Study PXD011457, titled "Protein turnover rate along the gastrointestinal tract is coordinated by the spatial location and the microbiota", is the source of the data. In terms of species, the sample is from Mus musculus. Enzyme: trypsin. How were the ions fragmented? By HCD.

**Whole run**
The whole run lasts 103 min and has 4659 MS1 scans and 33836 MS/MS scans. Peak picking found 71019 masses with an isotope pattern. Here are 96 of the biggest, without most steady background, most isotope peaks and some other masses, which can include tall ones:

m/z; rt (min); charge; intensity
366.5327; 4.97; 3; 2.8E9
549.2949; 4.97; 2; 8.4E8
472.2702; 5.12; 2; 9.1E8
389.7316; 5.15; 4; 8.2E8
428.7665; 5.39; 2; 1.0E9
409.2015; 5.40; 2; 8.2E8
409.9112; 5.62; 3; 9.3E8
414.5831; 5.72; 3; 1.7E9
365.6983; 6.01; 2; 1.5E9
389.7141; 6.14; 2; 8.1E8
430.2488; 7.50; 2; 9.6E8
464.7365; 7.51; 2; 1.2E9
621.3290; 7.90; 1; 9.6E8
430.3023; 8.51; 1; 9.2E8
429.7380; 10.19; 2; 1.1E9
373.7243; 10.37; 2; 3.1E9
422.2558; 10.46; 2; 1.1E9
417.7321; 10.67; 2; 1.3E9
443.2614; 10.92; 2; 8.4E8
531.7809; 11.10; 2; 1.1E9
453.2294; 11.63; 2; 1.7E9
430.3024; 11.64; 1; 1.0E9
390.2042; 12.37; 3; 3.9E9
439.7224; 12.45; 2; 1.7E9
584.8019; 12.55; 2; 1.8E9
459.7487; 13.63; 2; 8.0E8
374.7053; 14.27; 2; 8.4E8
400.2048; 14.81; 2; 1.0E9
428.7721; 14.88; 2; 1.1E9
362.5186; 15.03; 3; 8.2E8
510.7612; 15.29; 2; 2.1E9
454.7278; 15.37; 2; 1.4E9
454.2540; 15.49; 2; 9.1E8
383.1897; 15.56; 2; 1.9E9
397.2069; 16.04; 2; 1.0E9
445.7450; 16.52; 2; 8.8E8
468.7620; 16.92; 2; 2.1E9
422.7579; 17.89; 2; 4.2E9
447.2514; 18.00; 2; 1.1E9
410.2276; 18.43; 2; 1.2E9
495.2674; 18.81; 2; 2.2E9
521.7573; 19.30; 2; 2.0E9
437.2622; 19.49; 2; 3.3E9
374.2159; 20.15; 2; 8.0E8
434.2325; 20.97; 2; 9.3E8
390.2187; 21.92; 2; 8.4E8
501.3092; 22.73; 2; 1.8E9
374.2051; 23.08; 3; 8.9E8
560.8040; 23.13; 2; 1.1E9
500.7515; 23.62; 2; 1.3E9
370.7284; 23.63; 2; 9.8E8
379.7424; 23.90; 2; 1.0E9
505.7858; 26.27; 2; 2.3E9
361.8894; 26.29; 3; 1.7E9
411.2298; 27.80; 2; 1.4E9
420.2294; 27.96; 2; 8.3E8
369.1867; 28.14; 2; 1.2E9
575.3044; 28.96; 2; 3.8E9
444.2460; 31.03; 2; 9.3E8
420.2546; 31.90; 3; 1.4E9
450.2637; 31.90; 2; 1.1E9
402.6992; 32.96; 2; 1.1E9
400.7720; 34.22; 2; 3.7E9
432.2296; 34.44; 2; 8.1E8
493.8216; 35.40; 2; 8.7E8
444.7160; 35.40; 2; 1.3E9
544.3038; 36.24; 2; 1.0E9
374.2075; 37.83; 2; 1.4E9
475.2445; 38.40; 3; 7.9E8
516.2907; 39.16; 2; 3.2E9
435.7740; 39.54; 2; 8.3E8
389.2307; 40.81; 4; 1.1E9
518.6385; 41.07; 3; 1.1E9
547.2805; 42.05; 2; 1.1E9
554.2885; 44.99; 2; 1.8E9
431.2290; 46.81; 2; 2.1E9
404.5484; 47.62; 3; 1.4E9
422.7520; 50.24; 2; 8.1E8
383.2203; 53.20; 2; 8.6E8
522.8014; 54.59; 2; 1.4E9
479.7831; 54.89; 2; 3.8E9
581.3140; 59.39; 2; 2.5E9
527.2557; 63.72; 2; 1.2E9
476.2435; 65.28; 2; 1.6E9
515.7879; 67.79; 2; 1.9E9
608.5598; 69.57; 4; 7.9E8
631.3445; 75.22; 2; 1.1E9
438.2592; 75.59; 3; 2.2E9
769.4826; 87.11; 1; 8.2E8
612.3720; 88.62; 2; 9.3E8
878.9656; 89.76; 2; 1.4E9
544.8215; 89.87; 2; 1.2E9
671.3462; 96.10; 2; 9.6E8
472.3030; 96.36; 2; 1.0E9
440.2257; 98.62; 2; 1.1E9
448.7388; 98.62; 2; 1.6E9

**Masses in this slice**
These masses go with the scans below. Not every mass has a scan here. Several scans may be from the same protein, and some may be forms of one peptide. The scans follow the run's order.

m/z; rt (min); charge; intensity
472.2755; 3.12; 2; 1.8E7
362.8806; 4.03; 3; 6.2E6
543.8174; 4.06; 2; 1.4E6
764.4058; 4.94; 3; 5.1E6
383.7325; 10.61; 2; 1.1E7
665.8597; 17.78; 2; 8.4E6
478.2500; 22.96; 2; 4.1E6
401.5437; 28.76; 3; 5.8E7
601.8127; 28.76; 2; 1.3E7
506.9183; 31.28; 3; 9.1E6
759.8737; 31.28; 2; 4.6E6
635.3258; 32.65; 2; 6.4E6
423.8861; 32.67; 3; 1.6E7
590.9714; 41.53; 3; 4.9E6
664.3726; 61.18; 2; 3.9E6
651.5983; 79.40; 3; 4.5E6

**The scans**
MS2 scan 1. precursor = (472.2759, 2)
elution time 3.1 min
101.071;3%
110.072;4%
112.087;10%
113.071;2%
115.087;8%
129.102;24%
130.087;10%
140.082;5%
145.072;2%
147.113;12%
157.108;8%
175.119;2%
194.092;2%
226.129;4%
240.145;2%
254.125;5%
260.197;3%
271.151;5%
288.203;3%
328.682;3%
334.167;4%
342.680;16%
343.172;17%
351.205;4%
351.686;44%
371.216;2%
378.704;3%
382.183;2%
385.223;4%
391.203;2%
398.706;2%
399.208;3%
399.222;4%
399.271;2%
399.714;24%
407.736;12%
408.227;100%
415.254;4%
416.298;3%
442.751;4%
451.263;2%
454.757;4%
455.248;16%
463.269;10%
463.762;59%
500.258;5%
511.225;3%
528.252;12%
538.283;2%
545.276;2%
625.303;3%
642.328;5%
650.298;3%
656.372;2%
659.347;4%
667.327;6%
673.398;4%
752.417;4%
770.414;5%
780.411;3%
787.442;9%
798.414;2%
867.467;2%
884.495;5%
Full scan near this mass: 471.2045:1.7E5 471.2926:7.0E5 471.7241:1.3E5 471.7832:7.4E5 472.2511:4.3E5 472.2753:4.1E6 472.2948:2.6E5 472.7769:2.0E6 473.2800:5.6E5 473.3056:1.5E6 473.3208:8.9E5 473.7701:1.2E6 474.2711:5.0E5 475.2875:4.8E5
Ranked matches: {"RNQERLK": "99%"}
Interpreted peaks:
101.071;3% immonium Q
110.072;4% ?
112.087;10% immonium R-17
113.071;2% ?
115.087;8% ?
129.102;24% y1-18
130.087;10% y1-17
140.082;5% ?
145.072;2% ?
147.113;12% y1
157.108;8% ?
175.119;2% ?
194.092;2% ?
226.129;4% ?
240.145;2% ?
254.125;5% b2-17
260.197;3% y2
271.151;5% b2
288.203;3% ?
328.682;3% ?
334.167;4% b5-17^2
342.680;16% b5^2
343.172;17% ?
351.205;4% ?
351.686;44% ?
371.216;2% a3
378.704;3% ?
382.183;2% b3-17
385.223;4% y6-18^2
391.203;2% ?
398.706;2% ?
399.208;3% b3
399.222;4% b6^2
399.271;2% y3-17
399.714;24% ?
407.736;12% ?
408.227;100% ?
415.254;4% ?
416.298;3% y3
442.751;4% ?
451.263;2% ?
454.757;4% ?
455.248;16% ?
463.269;10% p-18^2
463.762;59% p-17^2
500.258;5% a4
511.225;3% b4-17
528.252;12% b4
538.283;2% ?
545.276;2% ?
625.303;3% ?
642.328;5% ?
650.298;3% ?
656.372;2% y5-17
659.347;4% ?
667.327;6% b5-17
673.398;4% y5
752.417;4% ?
770.414;5% y6-17
780.411;3% b6-17
787.442;9% y6
798.414;2% ?
867.467;2% ?
884.495;5% ?

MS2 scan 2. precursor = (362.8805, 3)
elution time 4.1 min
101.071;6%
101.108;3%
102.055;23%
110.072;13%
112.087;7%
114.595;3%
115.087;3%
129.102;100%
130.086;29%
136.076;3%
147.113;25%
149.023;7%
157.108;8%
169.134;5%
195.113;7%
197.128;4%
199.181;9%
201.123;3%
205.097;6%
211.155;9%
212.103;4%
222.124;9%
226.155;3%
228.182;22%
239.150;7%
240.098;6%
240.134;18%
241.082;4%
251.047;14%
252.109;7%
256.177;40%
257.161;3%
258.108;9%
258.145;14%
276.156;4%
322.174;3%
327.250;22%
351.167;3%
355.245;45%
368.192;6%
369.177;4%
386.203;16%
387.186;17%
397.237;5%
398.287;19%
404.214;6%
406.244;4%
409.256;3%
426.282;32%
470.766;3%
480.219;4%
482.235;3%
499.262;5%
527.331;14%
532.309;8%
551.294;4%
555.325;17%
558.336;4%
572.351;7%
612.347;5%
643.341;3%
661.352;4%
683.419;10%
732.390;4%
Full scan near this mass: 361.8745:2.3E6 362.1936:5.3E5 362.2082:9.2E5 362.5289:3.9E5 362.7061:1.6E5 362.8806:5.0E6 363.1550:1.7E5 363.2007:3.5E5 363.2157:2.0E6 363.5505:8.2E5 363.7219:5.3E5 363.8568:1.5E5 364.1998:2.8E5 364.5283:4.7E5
Ranked matches: {"RVVAEKQEK": "99%"}
Interpreted peaks:
101.071;6% immonium Q
101.108;3% immonium K
102.055;23% immonium E
110.072;13% ?
112.087;7% immonium R-17
114.595;3% ?
115.087;3% ?
129.102;100% y1-18
130.086;29% y1-17
136.076;3% ?
147.113;25% y1
149.023;7% ?
157.108;8% ?
169.134;5% ?
195.113;7% ?
197.128;4% ?
199.181;9% ?
201.123;3% ?
205.097;6% ?
211.155;9% ?
212.103;4% ?
222.124;9% ?
226.155;3% ?
228.182;22% a2
239.150;7% b2-17
240.098;6% int QE-18
240.134;18% ?
241.082;4% ?
251.047;14% ?
252.109;7% ?
256.177;40% b2
257.161;3% int KQ
258.108;9% int QE
258.145;14% y2-18
276.156;4% y2
322.174;3% y5-18^2
327.250;22% a3
351.167;3% ?
355.245;45% b3
368.192;6% ?
369.177;4% ?
386.203;16% y3-18
387.186;17% y3-17
397.237;5% b7-18^2
398.287;19% a4
404.214;6% y3
406.244;4% b7^2
409.256;3% b4-17
426.282;32% b4
470.766;3% b8^2
480.219;4% ?
482.235;3% ?
499.262;5% ?
527.331;14% a5
532.309;8% y4
551.294;4% ?
555.325;17% b5
558.336;4% ?
572.351;7% ?
612.347;5% ?
643.341;3% y5-18
661.352;4% y5
683.419;10% b6
732.390;4% y6

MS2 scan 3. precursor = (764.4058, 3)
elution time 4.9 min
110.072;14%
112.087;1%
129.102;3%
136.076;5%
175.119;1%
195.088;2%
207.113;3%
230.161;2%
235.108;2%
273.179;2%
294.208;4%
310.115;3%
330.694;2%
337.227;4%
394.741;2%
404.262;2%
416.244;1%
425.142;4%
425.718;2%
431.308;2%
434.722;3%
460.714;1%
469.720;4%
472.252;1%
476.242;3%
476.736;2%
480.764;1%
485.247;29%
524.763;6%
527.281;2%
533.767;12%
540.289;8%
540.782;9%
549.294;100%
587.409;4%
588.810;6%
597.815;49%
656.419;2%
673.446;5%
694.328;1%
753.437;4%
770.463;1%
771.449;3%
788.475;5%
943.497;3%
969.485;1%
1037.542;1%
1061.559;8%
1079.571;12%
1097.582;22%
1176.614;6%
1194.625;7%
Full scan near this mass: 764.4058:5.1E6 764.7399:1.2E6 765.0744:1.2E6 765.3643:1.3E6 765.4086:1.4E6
Ranked matches: unidentified

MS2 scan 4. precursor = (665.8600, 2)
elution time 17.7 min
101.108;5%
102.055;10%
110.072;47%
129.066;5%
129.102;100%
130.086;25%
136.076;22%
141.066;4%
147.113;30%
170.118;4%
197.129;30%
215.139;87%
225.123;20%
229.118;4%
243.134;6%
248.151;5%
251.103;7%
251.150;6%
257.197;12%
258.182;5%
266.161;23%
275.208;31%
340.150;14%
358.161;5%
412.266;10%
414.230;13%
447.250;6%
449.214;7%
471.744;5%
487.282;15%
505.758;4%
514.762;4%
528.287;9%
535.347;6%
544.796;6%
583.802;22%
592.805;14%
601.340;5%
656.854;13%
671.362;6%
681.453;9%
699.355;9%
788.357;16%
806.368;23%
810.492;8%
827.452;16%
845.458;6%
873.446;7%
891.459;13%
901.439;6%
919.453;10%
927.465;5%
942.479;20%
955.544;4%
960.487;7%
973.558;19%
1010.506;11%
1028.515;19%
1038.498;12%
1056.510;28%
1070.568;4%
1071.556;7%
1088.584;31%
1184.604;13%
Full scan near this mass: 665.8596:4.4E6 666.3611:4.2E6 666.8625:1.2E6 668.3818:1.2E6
Ranked matches: {"ELDYERIHKK": "99%"}
Interpreted peaks:
101.108;5% immonium K
102.055;10% a1
110.072;47% immonium H
129.066;5% ?
129.102;100% y1-18
130.086;25% y1-17
136.076;22% immonium Y
141.066;4% ?
147.113;30% y1
170.118;4% ?
197.129;30% ?
215.139;87% a2
225.123;20% b2-18
229.118;4% int LD
243.134;6% b2
248.151;5% ?
251.103;7% ?
251.150;6% int IH
257.197;12% y2-18
258.182;5% y2-17
266.161;23% int HK
275.208;31% y2
340.150;14% b3-18
358.161;5% b3
412.266;10% y3
414.230;13% ?
447.250;6% ?
449.214;7% int YER
471.744;5% ?
487.282;15% y7^2
505.758;4% ?
514.762;4% ?
528.287;9% ?
535.347;6% int RIHK
544.796;6% y8^2
583.802;22% b9-18^2
592.805;14% b9^2
601.340;5% y9^2
656.854;13% p-18^2
671.362;6% ?
681.453;9% y5
699.355;9% ?
788.357;16% b6-18
806.368;23% b6
810.492;8% y6
827.452;16% ?
845.458;6% ?
873.446;7% ?
891.459;13% a7
901.439;6% b7-18
919.453;10% b7
927.465;5% ?
942.479;20% ?
955.544;4% y7-18
960.487;7% ?
973.558;19% y7
1010.506;11% ?
1028.515;19% a8
1038.498;12% b8-18
1056.510;28% b8
1070.568;4% y8-18
1071.556;7% y8-17
1088.584;31% y8
1184.604;13% b9

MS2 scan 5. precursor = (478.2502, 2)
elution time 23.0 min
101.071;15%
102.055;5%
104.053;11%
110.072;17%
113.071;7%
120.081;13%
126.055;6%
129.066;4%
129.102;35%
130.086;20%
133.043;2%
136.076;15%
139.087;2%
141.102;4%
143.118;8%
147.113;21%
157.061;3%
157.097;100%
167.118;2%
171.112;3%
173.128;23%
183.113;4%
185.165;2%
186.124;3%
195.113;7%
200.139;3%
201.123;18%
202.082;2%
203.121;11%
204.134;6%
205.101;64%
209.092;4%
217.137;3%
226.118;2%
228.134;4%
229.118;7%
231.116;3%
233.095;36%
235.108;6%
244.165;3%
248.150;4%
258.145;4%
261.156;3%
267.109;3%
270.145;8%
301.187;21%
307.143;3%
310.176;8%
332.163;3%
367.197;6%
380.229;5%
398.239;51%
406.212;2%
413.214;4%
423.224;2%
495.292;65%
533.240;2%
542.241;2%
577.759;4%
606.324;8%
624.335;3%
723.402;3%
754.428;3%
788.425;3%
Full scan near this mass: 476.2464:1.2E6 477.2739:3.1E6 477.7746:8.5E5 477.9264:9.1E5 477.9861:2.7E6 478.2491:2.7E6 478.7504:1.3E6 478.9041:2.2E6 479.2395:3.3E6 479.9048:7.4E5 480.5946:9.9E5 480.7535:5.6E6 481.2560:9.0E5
Ranked matches: {"TMVEPPPGK": "99%"}
Interpreted peaks:
101.071;15% ?
102.055;5% immonium E
104.053;11% immonium M
110.072;17% ?
113.071;7% ?
120.081;13% ?
126.055;6% ?
129.066;4% ?
129.102;35% y1-18
130.086;20% y1-17
133.043;2% ?
136.076;15% ?
139.087;2% ?
141.102;4% ?
143.118;8% ?
147.113;21% y1
157.061;3% ?
157.097;100% ?
167.118;2% int PP-28
171.112;3% ?
173.128;23% ?
183.113;4% ?
185.165;2% ?
186.124;3% y2-18
195.113;7% int PP
200.139;3% ?
201.123;18% int VE-28
202.082;2% ?
203.121;11% int MV-28
204.134;6% y2
205.101;64% a2
209.092;4% ?
217.137;3% ?
226.118;2% ?
228.134;4% ?
229.118;7% int VE
231.116;3% int MV
233.095;36% b2
235.108;6% ?
244.165;3% ?
248.150;4% y5^2
258.145;4% ?
261.156;3% ?
267.109;3% ?
270.145;8% ?
301.187;21% y3
307.143;3% ?
310.176;8% ?
332.163;3% b3
367.197;6% ?
380.229;5% y4-18
398.239;51% y4
406.212;2% ?
413.214;4% ?
423.224;2% int VEPP
495.292;65% y5
533.240;2% ?
542.241;2% ?
577.759;4% ?
606.324;8% y6-18
624.335;3% y6
723.402;3% y7
754.428;3% ?
788.425;3% ?

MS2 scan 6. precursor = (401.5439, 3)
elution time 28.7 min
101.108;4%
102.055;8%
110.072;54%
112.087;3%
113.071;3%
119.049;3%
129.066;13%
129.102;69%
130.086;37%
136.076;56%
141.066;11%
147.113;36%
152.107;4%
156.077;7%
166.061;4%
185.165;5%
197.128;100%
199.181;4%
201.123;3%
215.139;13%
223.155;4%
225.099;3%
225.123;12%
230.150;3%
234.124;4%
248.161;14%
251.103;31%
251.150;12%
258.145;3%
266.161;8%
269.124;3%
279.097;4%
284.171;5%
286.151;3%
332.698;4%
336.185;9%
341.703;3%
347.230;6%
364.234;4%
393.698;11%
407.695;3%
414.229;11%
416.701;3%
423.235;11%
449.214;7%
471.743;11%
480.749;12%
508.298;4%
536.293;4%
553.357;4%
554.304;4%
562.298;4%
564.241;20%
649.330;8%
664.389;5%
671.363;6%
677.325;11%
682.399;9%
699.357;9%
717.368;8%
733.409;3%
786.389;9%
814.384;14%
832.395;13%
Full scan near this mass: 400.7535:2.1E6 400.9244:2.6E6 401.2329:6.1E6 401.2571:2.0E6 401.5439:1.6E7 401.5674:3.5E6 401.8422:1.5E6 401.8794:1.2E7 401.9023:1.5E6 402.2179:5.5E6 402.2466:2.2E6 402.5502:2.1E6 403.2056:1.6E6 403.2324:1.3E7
Relative to scan 4, this peptide measures about 128.10 Da lighter. Recurring here: that scan's y1. Moved by the same mass, divided by the ion's charge: that scan's y3 to 284.17 (y2 here), y5 to 553.36 (y4 here), y6 to 682.40 (y5 here), y7^2 to 423.24 (y6^2 here), y8^2 to 480.75 (y7^2 here).
Ranked matches: {"ELDYERIHK": "99%"}
Interpreted peaks:
101.108;4% immonium K
102.055;8% a1
110.072;54% immonium H
112.087;3% immonium R-17
113.071;3% ?
119.049;3% ?
129.066;13% ?
129.102;69% y1-18
130.086;37% y1-17
136.076;56% immonium Y
141.066;11% ?
147.113;36% y1
152.107;4% ?
156.077;7% ?
166.061;4% ?
185.165;5% ?
197.128;100% ?
199.181;4% ?
201.123;3% ?
215.139;13% a2
223.155;4% ?
225.099;3% ?
225.123;12% b2-18
230.150;3% ?
234.124;4% ?
248.161;14% ?
251.103;31% ?
251.150;12% ?
258.145;3% ?
266.161;8% y2-18
269.124;3% ?
279.097;4% ?
284.171;5% y2
286.151;3% ?
332.698;4% y5-18^2
336.185;9% ?
341.703;3% y5^2
347.230;6% ?
364.234;4% ?
393.698;11% ?
407.695;3% ?
414.229;11% y6-18^2
416.701;3% ?
423.235;11% y6^2
449.214;7% int YER
471.743;11% y7-18^2
480.749;12% y7^2
508.298;4% ?
536.293;4% int ERIH
553.357;4% y4
554.304;4% ?
562.298;4% int YERI
564.241;20% int DYER
649.330;8% ?
664.389;5% y5-18
671.363;6% ?
677.325;11% ?
682.399;9% y5
699.357;9% ?
717.368;8% ?
733.409;3% ?
786.389;9% ?
814.384;14% ?
832.395;13% ?

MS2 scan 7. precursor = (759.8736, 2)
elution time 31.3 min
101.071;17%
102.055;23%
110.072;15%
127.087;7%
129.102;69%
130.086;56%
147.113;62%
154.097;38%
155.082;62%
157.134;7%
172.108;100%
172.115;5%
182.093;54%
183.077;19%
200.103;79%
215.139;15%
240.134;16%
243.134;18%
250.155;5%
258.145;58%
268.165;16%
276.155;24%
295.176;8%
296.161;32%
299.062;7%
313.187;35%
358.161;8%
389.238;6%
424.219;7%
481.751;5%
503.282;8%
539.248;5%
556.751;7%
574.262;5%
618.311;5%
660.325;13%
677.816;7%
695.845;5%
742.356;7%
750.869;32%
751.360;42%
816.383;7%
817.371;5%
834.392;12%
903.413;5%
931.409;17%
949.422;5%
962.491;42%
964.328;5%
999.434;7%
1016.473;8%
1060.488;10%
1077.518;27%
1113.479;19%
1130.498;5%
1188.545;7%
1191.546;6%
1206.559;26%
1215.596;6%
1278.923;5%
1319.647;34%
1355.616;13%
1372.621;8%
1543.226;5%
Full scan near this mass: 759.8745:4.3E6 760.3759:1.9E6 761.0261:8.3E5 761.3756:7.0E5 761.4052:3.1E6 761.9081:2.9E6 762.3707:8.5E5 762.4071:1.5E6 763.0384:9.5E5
Ranked matches: {"QALEDSTRDNLEK": "99%"}
Interpreted peaks:
101.071;17% a1
102.055;23% immonium E
110.072;15% ?
127.087;7% ?
129.102;69% y1-18
130.086;56% y1-17
147.113;62% y1
154.097;38% ?
155.082;62% ?
157.134;7% ?
172.108;100% a2
172.115;5% ?
182.093;54% b2-18
183.077;19% b2-17
200.103;79% b2
215.139;15% int LE-28
240.134;16% ?
243.134;18% int LE
250.155;5% ?
258.145;58% y2-18
268.165;16% ?
276.155;24% y2
295.176;8% b3-18
296.161;32% b3-17
299.062;7% ?
313.187;35% b3
358.161;8% int LED
389.238;6% y3
424.219;7% b4-18
481.751;5% y8^2
503.282;8% y4
539.248;5% b5-18
556.751;7% b10-18^2
574.262;5% ?
618.311;5% y5
660.325;13% y11^2
677.816;7% b12-18^2
695.845;5% y12^2
742.356;7% ?
750.869;32% p-18^2
751.360;42% p-17^2
816.383;7% ?
817.371;5% ?
834.392;12% ?
903.413;5% ?
931.409;17% ?
949.422;5% ?
962.491;42% y8
964.328;5% ?
999.434;7% b9-17
1016.473;8% b9
1060.488;10% y9-17
1077.518;27% y9
1113.479;19% b10-17
1130.498;5% b10
1188.545;7% y10-18
1191.546;6% ?
1206.559;26% y10
1215.596;6% ?
1278.923;5% ?
1319.647;34% y11
1355.616;13% b12-17
1372.621;8% ?
1543.226;5% ?

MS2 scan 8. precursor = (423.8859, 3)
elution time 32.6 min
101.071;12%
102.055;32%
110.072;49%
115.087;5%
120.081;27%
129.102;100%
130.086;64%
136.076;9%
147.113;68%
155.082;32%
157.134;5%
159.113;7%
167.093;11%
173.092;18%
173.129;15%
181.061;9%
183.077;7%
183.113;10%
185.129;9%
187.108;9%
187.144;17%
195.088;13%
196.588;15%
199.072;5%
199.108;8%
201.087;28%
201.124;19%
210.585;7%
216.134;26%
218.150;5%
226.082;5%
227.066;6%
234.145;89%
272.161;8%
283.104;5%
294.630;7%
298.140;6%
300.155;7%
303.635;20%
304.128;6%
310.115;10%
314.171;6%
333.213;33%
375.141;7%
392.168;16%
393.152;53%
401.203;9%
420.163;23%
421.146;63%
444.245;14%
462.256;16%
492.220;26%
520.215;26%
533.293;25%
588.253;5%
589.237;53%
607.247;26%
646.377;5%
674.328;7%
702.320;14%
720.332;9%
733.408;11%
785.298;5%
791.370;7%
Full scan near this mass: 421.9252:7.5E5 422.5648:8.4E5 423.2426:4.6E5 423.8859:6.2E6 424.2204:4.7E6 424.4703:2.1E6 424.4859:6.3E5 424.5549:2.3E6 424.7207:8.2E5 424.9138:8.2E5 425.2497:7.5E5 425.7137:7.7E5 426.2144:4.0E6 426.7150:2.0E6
Ranked matches: {"QDGHVSLAEVSK": "99%"}
Interpreted peaks:
101.071;12% a1
102.055;32% immonium E
110.072;49% immonium H
115.087;5% ?
120.081;27% ?
129.102;100% y1-18
130.086;64% y1-17
136.076;9% ?
147.113;68% y1
155.082;32% ?
157.134;5% int LA-28
159.113;7% int VS-28
167.093;11% int GH-28
173.092;18% int AE-28
173.129;15% int SL-28
181.061;9% ?
183.077;7% int AE-18
183.113;10% int SL-18
185.129;9% int LA
187.108;9% int VS
187.144;17% ?
195.088;13% int GH
196.588;15% ?
199.072;5% ?
199.108;8% ?
201.087;28% int AE
201.124;19% int SL
210.585;7% b4-18^2
216.134;26% y2-18
218.150;5% ?
226.082;5% b2-18
227.066;6% b2-17
234.145;89% y2
272.161;8% int SLA
283.104;5% b3-18
294.630;7% ?
298.140;6% ?
300.155;7% int AEV
303.635;20% b6-18^2
304.128;6% b6-17^2
310.115;10% int DGH
314.171;6% int LAE
333.213;33% y3
375.141;7% ?
392.168;16% ?
393.152;53% ?
401.203;9% int SLAE
420.163;23% b4-18
421.146;63% b4-17
444.245;14% y4-18
462.256;16% y4
492.220;26% ?
520.215;26% b5-17
533.293;25% y5
588.253;5% ?
589.237;53% ?
607.247;26% b6-17
646.377;5% y6
674.328;7% ?
702.320;14% ?
720.332;9% b7-17
733.408;11% y7
785.298;5% ?
791.370;7% b8-17

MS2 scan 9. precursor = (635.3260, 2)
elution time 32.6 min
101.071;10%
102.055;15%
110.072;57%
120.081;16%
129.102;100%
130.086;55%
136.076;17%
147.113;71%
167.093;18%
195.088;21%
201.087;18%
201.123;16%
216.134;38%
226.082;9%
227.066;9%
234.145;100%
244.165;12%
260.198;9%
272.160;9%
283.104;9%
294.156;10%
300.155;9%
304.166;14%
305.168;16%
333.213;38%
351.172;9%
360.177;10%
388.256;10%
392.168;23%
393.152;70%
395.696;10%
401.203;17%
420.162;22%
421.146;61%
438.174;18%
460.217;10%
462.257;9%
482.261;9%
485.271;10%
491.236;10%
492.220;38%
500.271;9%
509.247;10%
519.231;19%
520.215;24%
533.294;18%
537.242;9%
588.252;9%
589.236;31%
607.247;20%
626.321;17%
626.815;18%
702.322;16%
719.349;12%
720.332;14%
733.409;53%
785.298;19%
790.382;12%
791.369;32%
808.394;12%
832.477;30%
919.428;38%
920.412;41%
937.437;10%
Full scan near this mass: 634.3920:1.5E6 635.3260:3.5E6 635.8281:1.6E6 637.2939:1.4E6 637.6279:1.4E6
Same neutral mass as scan 8, in a different charge state and at about the same time. The peaks in common include scan 8's y1, y2, y3, y4, y5 and y7.
Ranked matches: {"QDGHVSLAEVSK": "99%"}
Interpreted peaks:
101.071;10% a1
102.055;15% immonium E
110.072;57% immonium H
120.081;16% ?
129.102;100% y1-18
130.086;55% y1-17
136.076;17% ?
147.113;71% y1
167.093;18% int GH-28
195.088;21% int GH
201.087;18% int AE
201.123;16% int SL
216.134;38% y2-18
226.082;9% b2-18
227.066;9% b2-17
234.145;100% y2
244.165;12% ?
260.198;9% ?
272.160;9% int SLA
283.104;9% b3-18
294.156;10% int GHV
300.155;9% int AEV
304.166;14% ?
305.168;16% ?
333.213;38% y3
351.172;9% ?
360.177;10% b7-18^2
388.256;10% ?
392.168;23% ?
393.152;70% ?
395.696;10% b8-18^2
401.203;17% int SLAE
420.162;22% b4-18
421.146;61% b4-17
438.174;18% b4
460.217;10% b9-18^2
462.257;9% y4
482.261;9% ?
485.271;10% y9^2
491.236;10% ?
492.220;38% ?
500.271;9% ?
509.247;10% a5
519.231;19% b5-18
520.215;24% b5-17
533.294;18% y5
537.242;9% b5
588.252;9% ?
589.236;31% ?
607.247;20% b6-17
626.321;17% p-18^2
626.815;18% p-17^2
702.322;16% ?
719.349;12% b7-18
720.332;14% b7-17
733.409;53% y7
785.298;19% ?
790.382;12% b8-18
791.369;32% b8-17
808.394;12% b8
832.477;30% y8
919.428;38% b9-18
920.412;41% b9-17
937.437;10% b9

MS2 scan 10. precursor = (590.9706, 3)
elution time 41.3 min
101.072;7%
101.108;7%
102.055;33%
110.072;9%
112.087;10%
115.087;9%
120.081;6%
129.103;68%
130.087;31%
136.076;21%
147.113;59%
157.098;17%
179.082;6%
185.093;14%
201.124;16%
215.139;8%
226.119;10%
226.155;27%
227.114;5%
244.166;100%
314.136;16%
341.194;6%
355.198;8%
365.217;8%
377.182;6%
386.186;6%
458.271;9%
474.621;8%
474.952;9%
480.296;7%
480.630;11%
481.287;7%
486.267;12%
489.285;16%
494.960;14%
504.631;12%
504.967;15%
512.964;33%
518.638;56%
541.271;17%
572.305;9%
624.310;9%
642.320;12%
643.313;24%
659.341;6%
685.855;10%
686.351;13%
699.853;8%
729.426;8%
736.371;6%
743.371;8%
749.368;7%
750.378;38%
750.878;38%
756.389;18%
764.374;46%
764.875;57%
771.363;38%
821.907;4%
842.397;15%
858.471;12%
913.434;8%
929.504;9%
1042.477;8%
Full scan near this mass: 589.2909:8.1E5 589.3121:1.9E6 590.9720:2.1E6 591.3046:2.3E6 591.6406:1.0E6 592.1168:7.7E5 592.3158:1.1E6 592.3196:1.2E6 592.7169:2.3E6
Ranked matches: {"SPRAETEAAESRLEPK": "99%"}
Interpreted peaks:
101.072;7% ?
101.108;7% immonium K
102.055;33% immonium E
110.072;9% ?
112.087;10% immonium R-17
115.087;9% ?
120.081;6% ?
129.103;68% y1-18
130.087;31% y1-17
136.076;21% ?
147.113;59% y1
157.098;17% a2
179.082;6% ?
185.093;14% b2
201.124;16% ?
215.139;8% ?
226.119;10% ?
226.155;27% y2-18
227.114;5% ?
244.166;100% y2
314.136;16% ?
341.194;6% b3
355.198;8% y3-18
365.217;8% y6^2
377.182;6% b7-18^2
386.186;6% b7^2
458.271;9% ?
474.621;8% ?
474.952;9% ?
480.296;7% ?
480.630;11% ?
481.287;7% ?
486.267;12% int ESRL
489.285;16% ?
494.960;14% ?
504.631;12% ?
504.967;15% ?
512.964;33% ?
518.638;56% ?
541.271;17% b5
572.305;9% ?
624.310;9% b6-18
642.320;12% b6
643.313;24% b12^2
659.341;6% ?
685.855;10% ?
686.351;13% ?
699.853;8% b13^2
729.426;8% y6
736.371;6% ?
743.371;8% a7
749.368;7% ?
750.378;38% ?
750.878;38% ?
756.389;18% ?
764.374;46% b14^2
764.875;57% b14^2 iso1
771.363;38% b7
821.907;4% ?
842.397;15% b8
858.471;12% y7
913.434;8% b9
929.504;9% y8
1042.477;8% b10

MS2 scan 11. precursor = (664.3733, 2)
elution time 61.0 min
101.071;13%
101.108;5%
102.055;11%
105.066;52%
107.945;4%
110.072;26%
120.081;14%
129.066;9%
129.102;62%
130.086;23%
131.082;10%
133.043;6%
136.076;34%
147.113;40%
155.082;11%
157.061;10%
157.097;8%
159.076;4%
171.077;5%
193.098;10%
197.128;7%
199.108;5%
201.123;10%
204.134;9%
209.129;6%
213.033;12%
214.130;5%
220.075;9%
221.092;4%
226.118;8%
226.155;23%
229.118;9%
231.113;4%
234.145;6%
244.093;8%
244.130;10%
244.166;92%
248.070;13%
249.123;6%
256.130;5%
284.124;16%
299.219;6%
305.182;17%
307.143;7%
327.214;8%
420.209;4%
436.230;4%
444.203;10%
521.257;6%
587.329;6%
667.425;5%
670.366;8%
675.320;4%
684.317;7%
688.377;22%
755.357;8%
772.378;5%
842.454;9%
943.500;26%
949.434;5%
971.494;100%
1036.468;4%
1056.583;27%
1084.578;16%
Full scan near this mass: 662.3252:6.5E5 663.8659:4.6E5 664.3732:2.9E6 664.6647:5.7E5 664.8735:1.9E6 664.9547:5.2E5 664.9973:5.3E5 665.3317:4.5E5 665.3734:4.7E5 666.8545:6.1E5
Ranked matches: {"(cam)-RIPYTPGEIPK": "75%"}
Interpreted peaks:
101.071;13% ?
101.108;5% immonium K
102.055;11% immonium E
105.066;52% ?
107.945;4% ?
110.072;26% ?
120.081;14% ?
129.066;9% ?
129.102;62% y1-18
130.086;23% y1-17
131.082;10% ?
133.043;6% ?
136.076;34% immonium Y
147.113;40% y1
155.082;11% ?
157.061;10% ?
157.097;8% ?
159.076;4% ?
171.077;5% ?
193.098;10% ?
197.128;7% ?
199.108;5% ?
201.123;10% ?
204.134;9% ?
209.129;6% ?
213.033;12% ?
214.130;5% b1
220.075;9% ?
221.092;4% ?
226.118;8% ?
226.155;23% y2-18
229.118;9% ?
231.113;4% ?
234.145;6% ?
244.093;8% ?
244.130;10% ?
244.166;92% y2
248.070;13% ?
249.123;6% ?
256.130;5% int TPG
284.124;16% int PGE
299.219;6% a2
305.182;17% ?
307.143;7% ?
327.214;8% b2
420.209;4% ?
436.230;4% ?
444.203;10% ?
521.257;6% ?
587.329;6% b4
667.425;5% ?
670.366;8% b5-18
675.320;4% ?
684.317;7% ?
688.377;22% b5
755.357;8% ?
772.378;5% ?
842.454;9% b7
943.500;26% a8
949.434;5% ?
971.494;100% b8
1036.468;4% ?
1056.583;27% a9
1084.578;16% b9

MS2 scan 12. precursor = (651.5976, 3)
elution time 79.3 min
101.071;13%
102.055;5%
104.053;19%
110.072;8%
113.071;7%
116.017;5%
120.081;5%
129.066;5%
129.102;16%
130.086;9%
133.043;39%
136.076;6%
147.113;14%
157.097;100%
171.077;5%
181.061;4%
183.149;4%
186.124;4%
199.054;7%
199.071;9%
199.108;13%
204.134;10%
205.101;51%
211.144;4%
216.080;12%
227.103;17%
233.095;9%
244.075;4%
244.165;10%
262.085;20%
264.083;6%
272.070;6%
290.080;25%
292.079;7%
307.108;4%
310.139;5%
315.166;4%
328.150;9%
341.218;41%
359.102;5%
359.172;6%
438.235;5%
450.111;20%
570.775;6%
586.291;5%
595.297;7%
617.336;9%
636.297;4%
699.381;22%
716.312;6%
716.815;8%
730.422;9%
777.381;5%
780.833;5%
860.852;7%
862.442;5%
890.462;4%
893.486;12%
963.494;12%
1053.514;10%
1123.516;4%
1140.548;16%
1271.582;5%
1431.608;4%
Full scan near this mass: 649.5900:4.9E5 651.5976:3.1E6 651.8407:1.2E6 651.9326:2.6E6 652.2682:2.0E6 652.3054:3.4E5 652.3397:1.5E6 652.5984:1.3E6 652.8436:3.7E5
Ranked matches: {"TMC(cam)EC(cam)MSC(cam)YLREQGK": "99%"}
Interpreted peaks:
101.071;13% immonium Q
102.055;5% immonium E
104.053;19% immonium M
110.072;8% ?
113.071;7% ?
116.017;5% ?
120.081;5% ?
129.066;5% ?
129.102;16% y1-18
130.086;9% y1-17
133.043;39% immonium C(cam)
136.076;6% immonium Y
147.113;14% y1
157.097;100% ?
171.077;5% ?
181.061;4% ?
183.149;4% ?
186.124;4% y2-18
199.054;7% ?
199.071;9% ?
199.108;13% ?
204.134;10% y2
205.101;51% a2
211.144;4% ?
216.080;12% ?
227.103;17% ?
233.095;9% b2
244.075;4% ?
244.165;10% ?
262.085;20% ?
264.083;6% ?
272.070;6% ?
290.080;25% ?
292.079;7% ?
307.108;4% ?
310.139;5% ?
315.166;4% y3-17
328.150;9% ?
341.218;41% ?
359.102;5% ?
359.172;6% ?
438.235;5% ?
450.111;20% int C(cam)EC(cam)
570.775;6% y9^2
586.291;5% ?
595.297;7% ?
617.336;9% y5
636.297;4% y10^2
699.381;22% ?
716.312;6% y11^2
716.815;8% y11^2 iso1
730.422;9% y6
777.381;5% ?
780.833;5% y12^2
860.852;7% y13^2
862.442;5% ?
890.462;4% ?
893.486;12% y7
963.494;12% ?
1053.514;10% y8
1123.516;4% y9-17
1140.548;16% y9
1271.582;5% y10
1431.608;4% y11
Further peaks fit a co-eluting peptide: IPETYPFNPPK, charge 2, m/z 651.84; its peaks: b2 211.14, y2 244.17, y3 341.22, y6 699.38, y7 862.44, y8 963.49

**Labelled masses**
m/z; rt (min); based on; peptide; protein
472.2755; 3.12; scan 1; RNQERLK; Luc7l2 (or a close relative)
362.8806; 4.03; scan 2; RVVAEKQEK; Luc7l2
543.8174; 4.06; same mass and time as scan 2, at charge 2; RVVAEKQEK; Luc7l2
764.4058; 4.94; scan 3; not assigned; -
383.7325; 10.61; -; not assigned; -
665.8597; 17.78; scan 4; ELDYERIHKK; Ugdh
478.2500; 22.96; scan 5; TMVEPPPGK; Eml4
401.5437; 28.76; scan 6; ELDYERIHK; Ugdh
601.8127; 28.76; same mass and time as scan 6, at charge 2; ELDYERIHK; Ugdh
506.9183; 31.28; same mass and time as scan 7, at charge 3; QALEDSTRDNLEK; Clmn
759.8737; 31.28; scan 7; QALEDSTRDNLEK; Clmn
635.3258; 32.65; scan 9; QDGHVSLAEVSK; Clmn
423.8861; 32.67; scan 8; QDGHVSLAEVSK; Clmn
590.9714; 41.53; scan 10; SPRAETEAAESRLEPK; Clmn
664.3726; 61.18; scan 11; (cam)-RIPYTPGEIPK (uncertain); Ugdh, if the peptide is right
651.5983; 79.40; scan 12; TMC(cam)EC(cam)MSC(cam)YLREQGK; Cul3

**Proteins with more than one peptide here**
- Scans 1 and 2: 2 peptides of Putative RNA-binding protein Luc7-like 2 (Luc7l2, Q7TNC4). These scans cover residues 230-245 of its 392 residues. 1 of the peptides could also come from a close relative.
- Scans 4 and 6: 2 peptides of UDP-glucose 6-dehydrogenase (Ugdh, O70475). These scans cover residues 422-431 of its 493 residues. Scan 11 may belong here too.
- Scans 7, 8, 9 and 10: 3 peptides of Calmin (Clmn, Q8C5W0). These scans cover residues 237-249, 463-474 and 621-636 of its 1052 residues.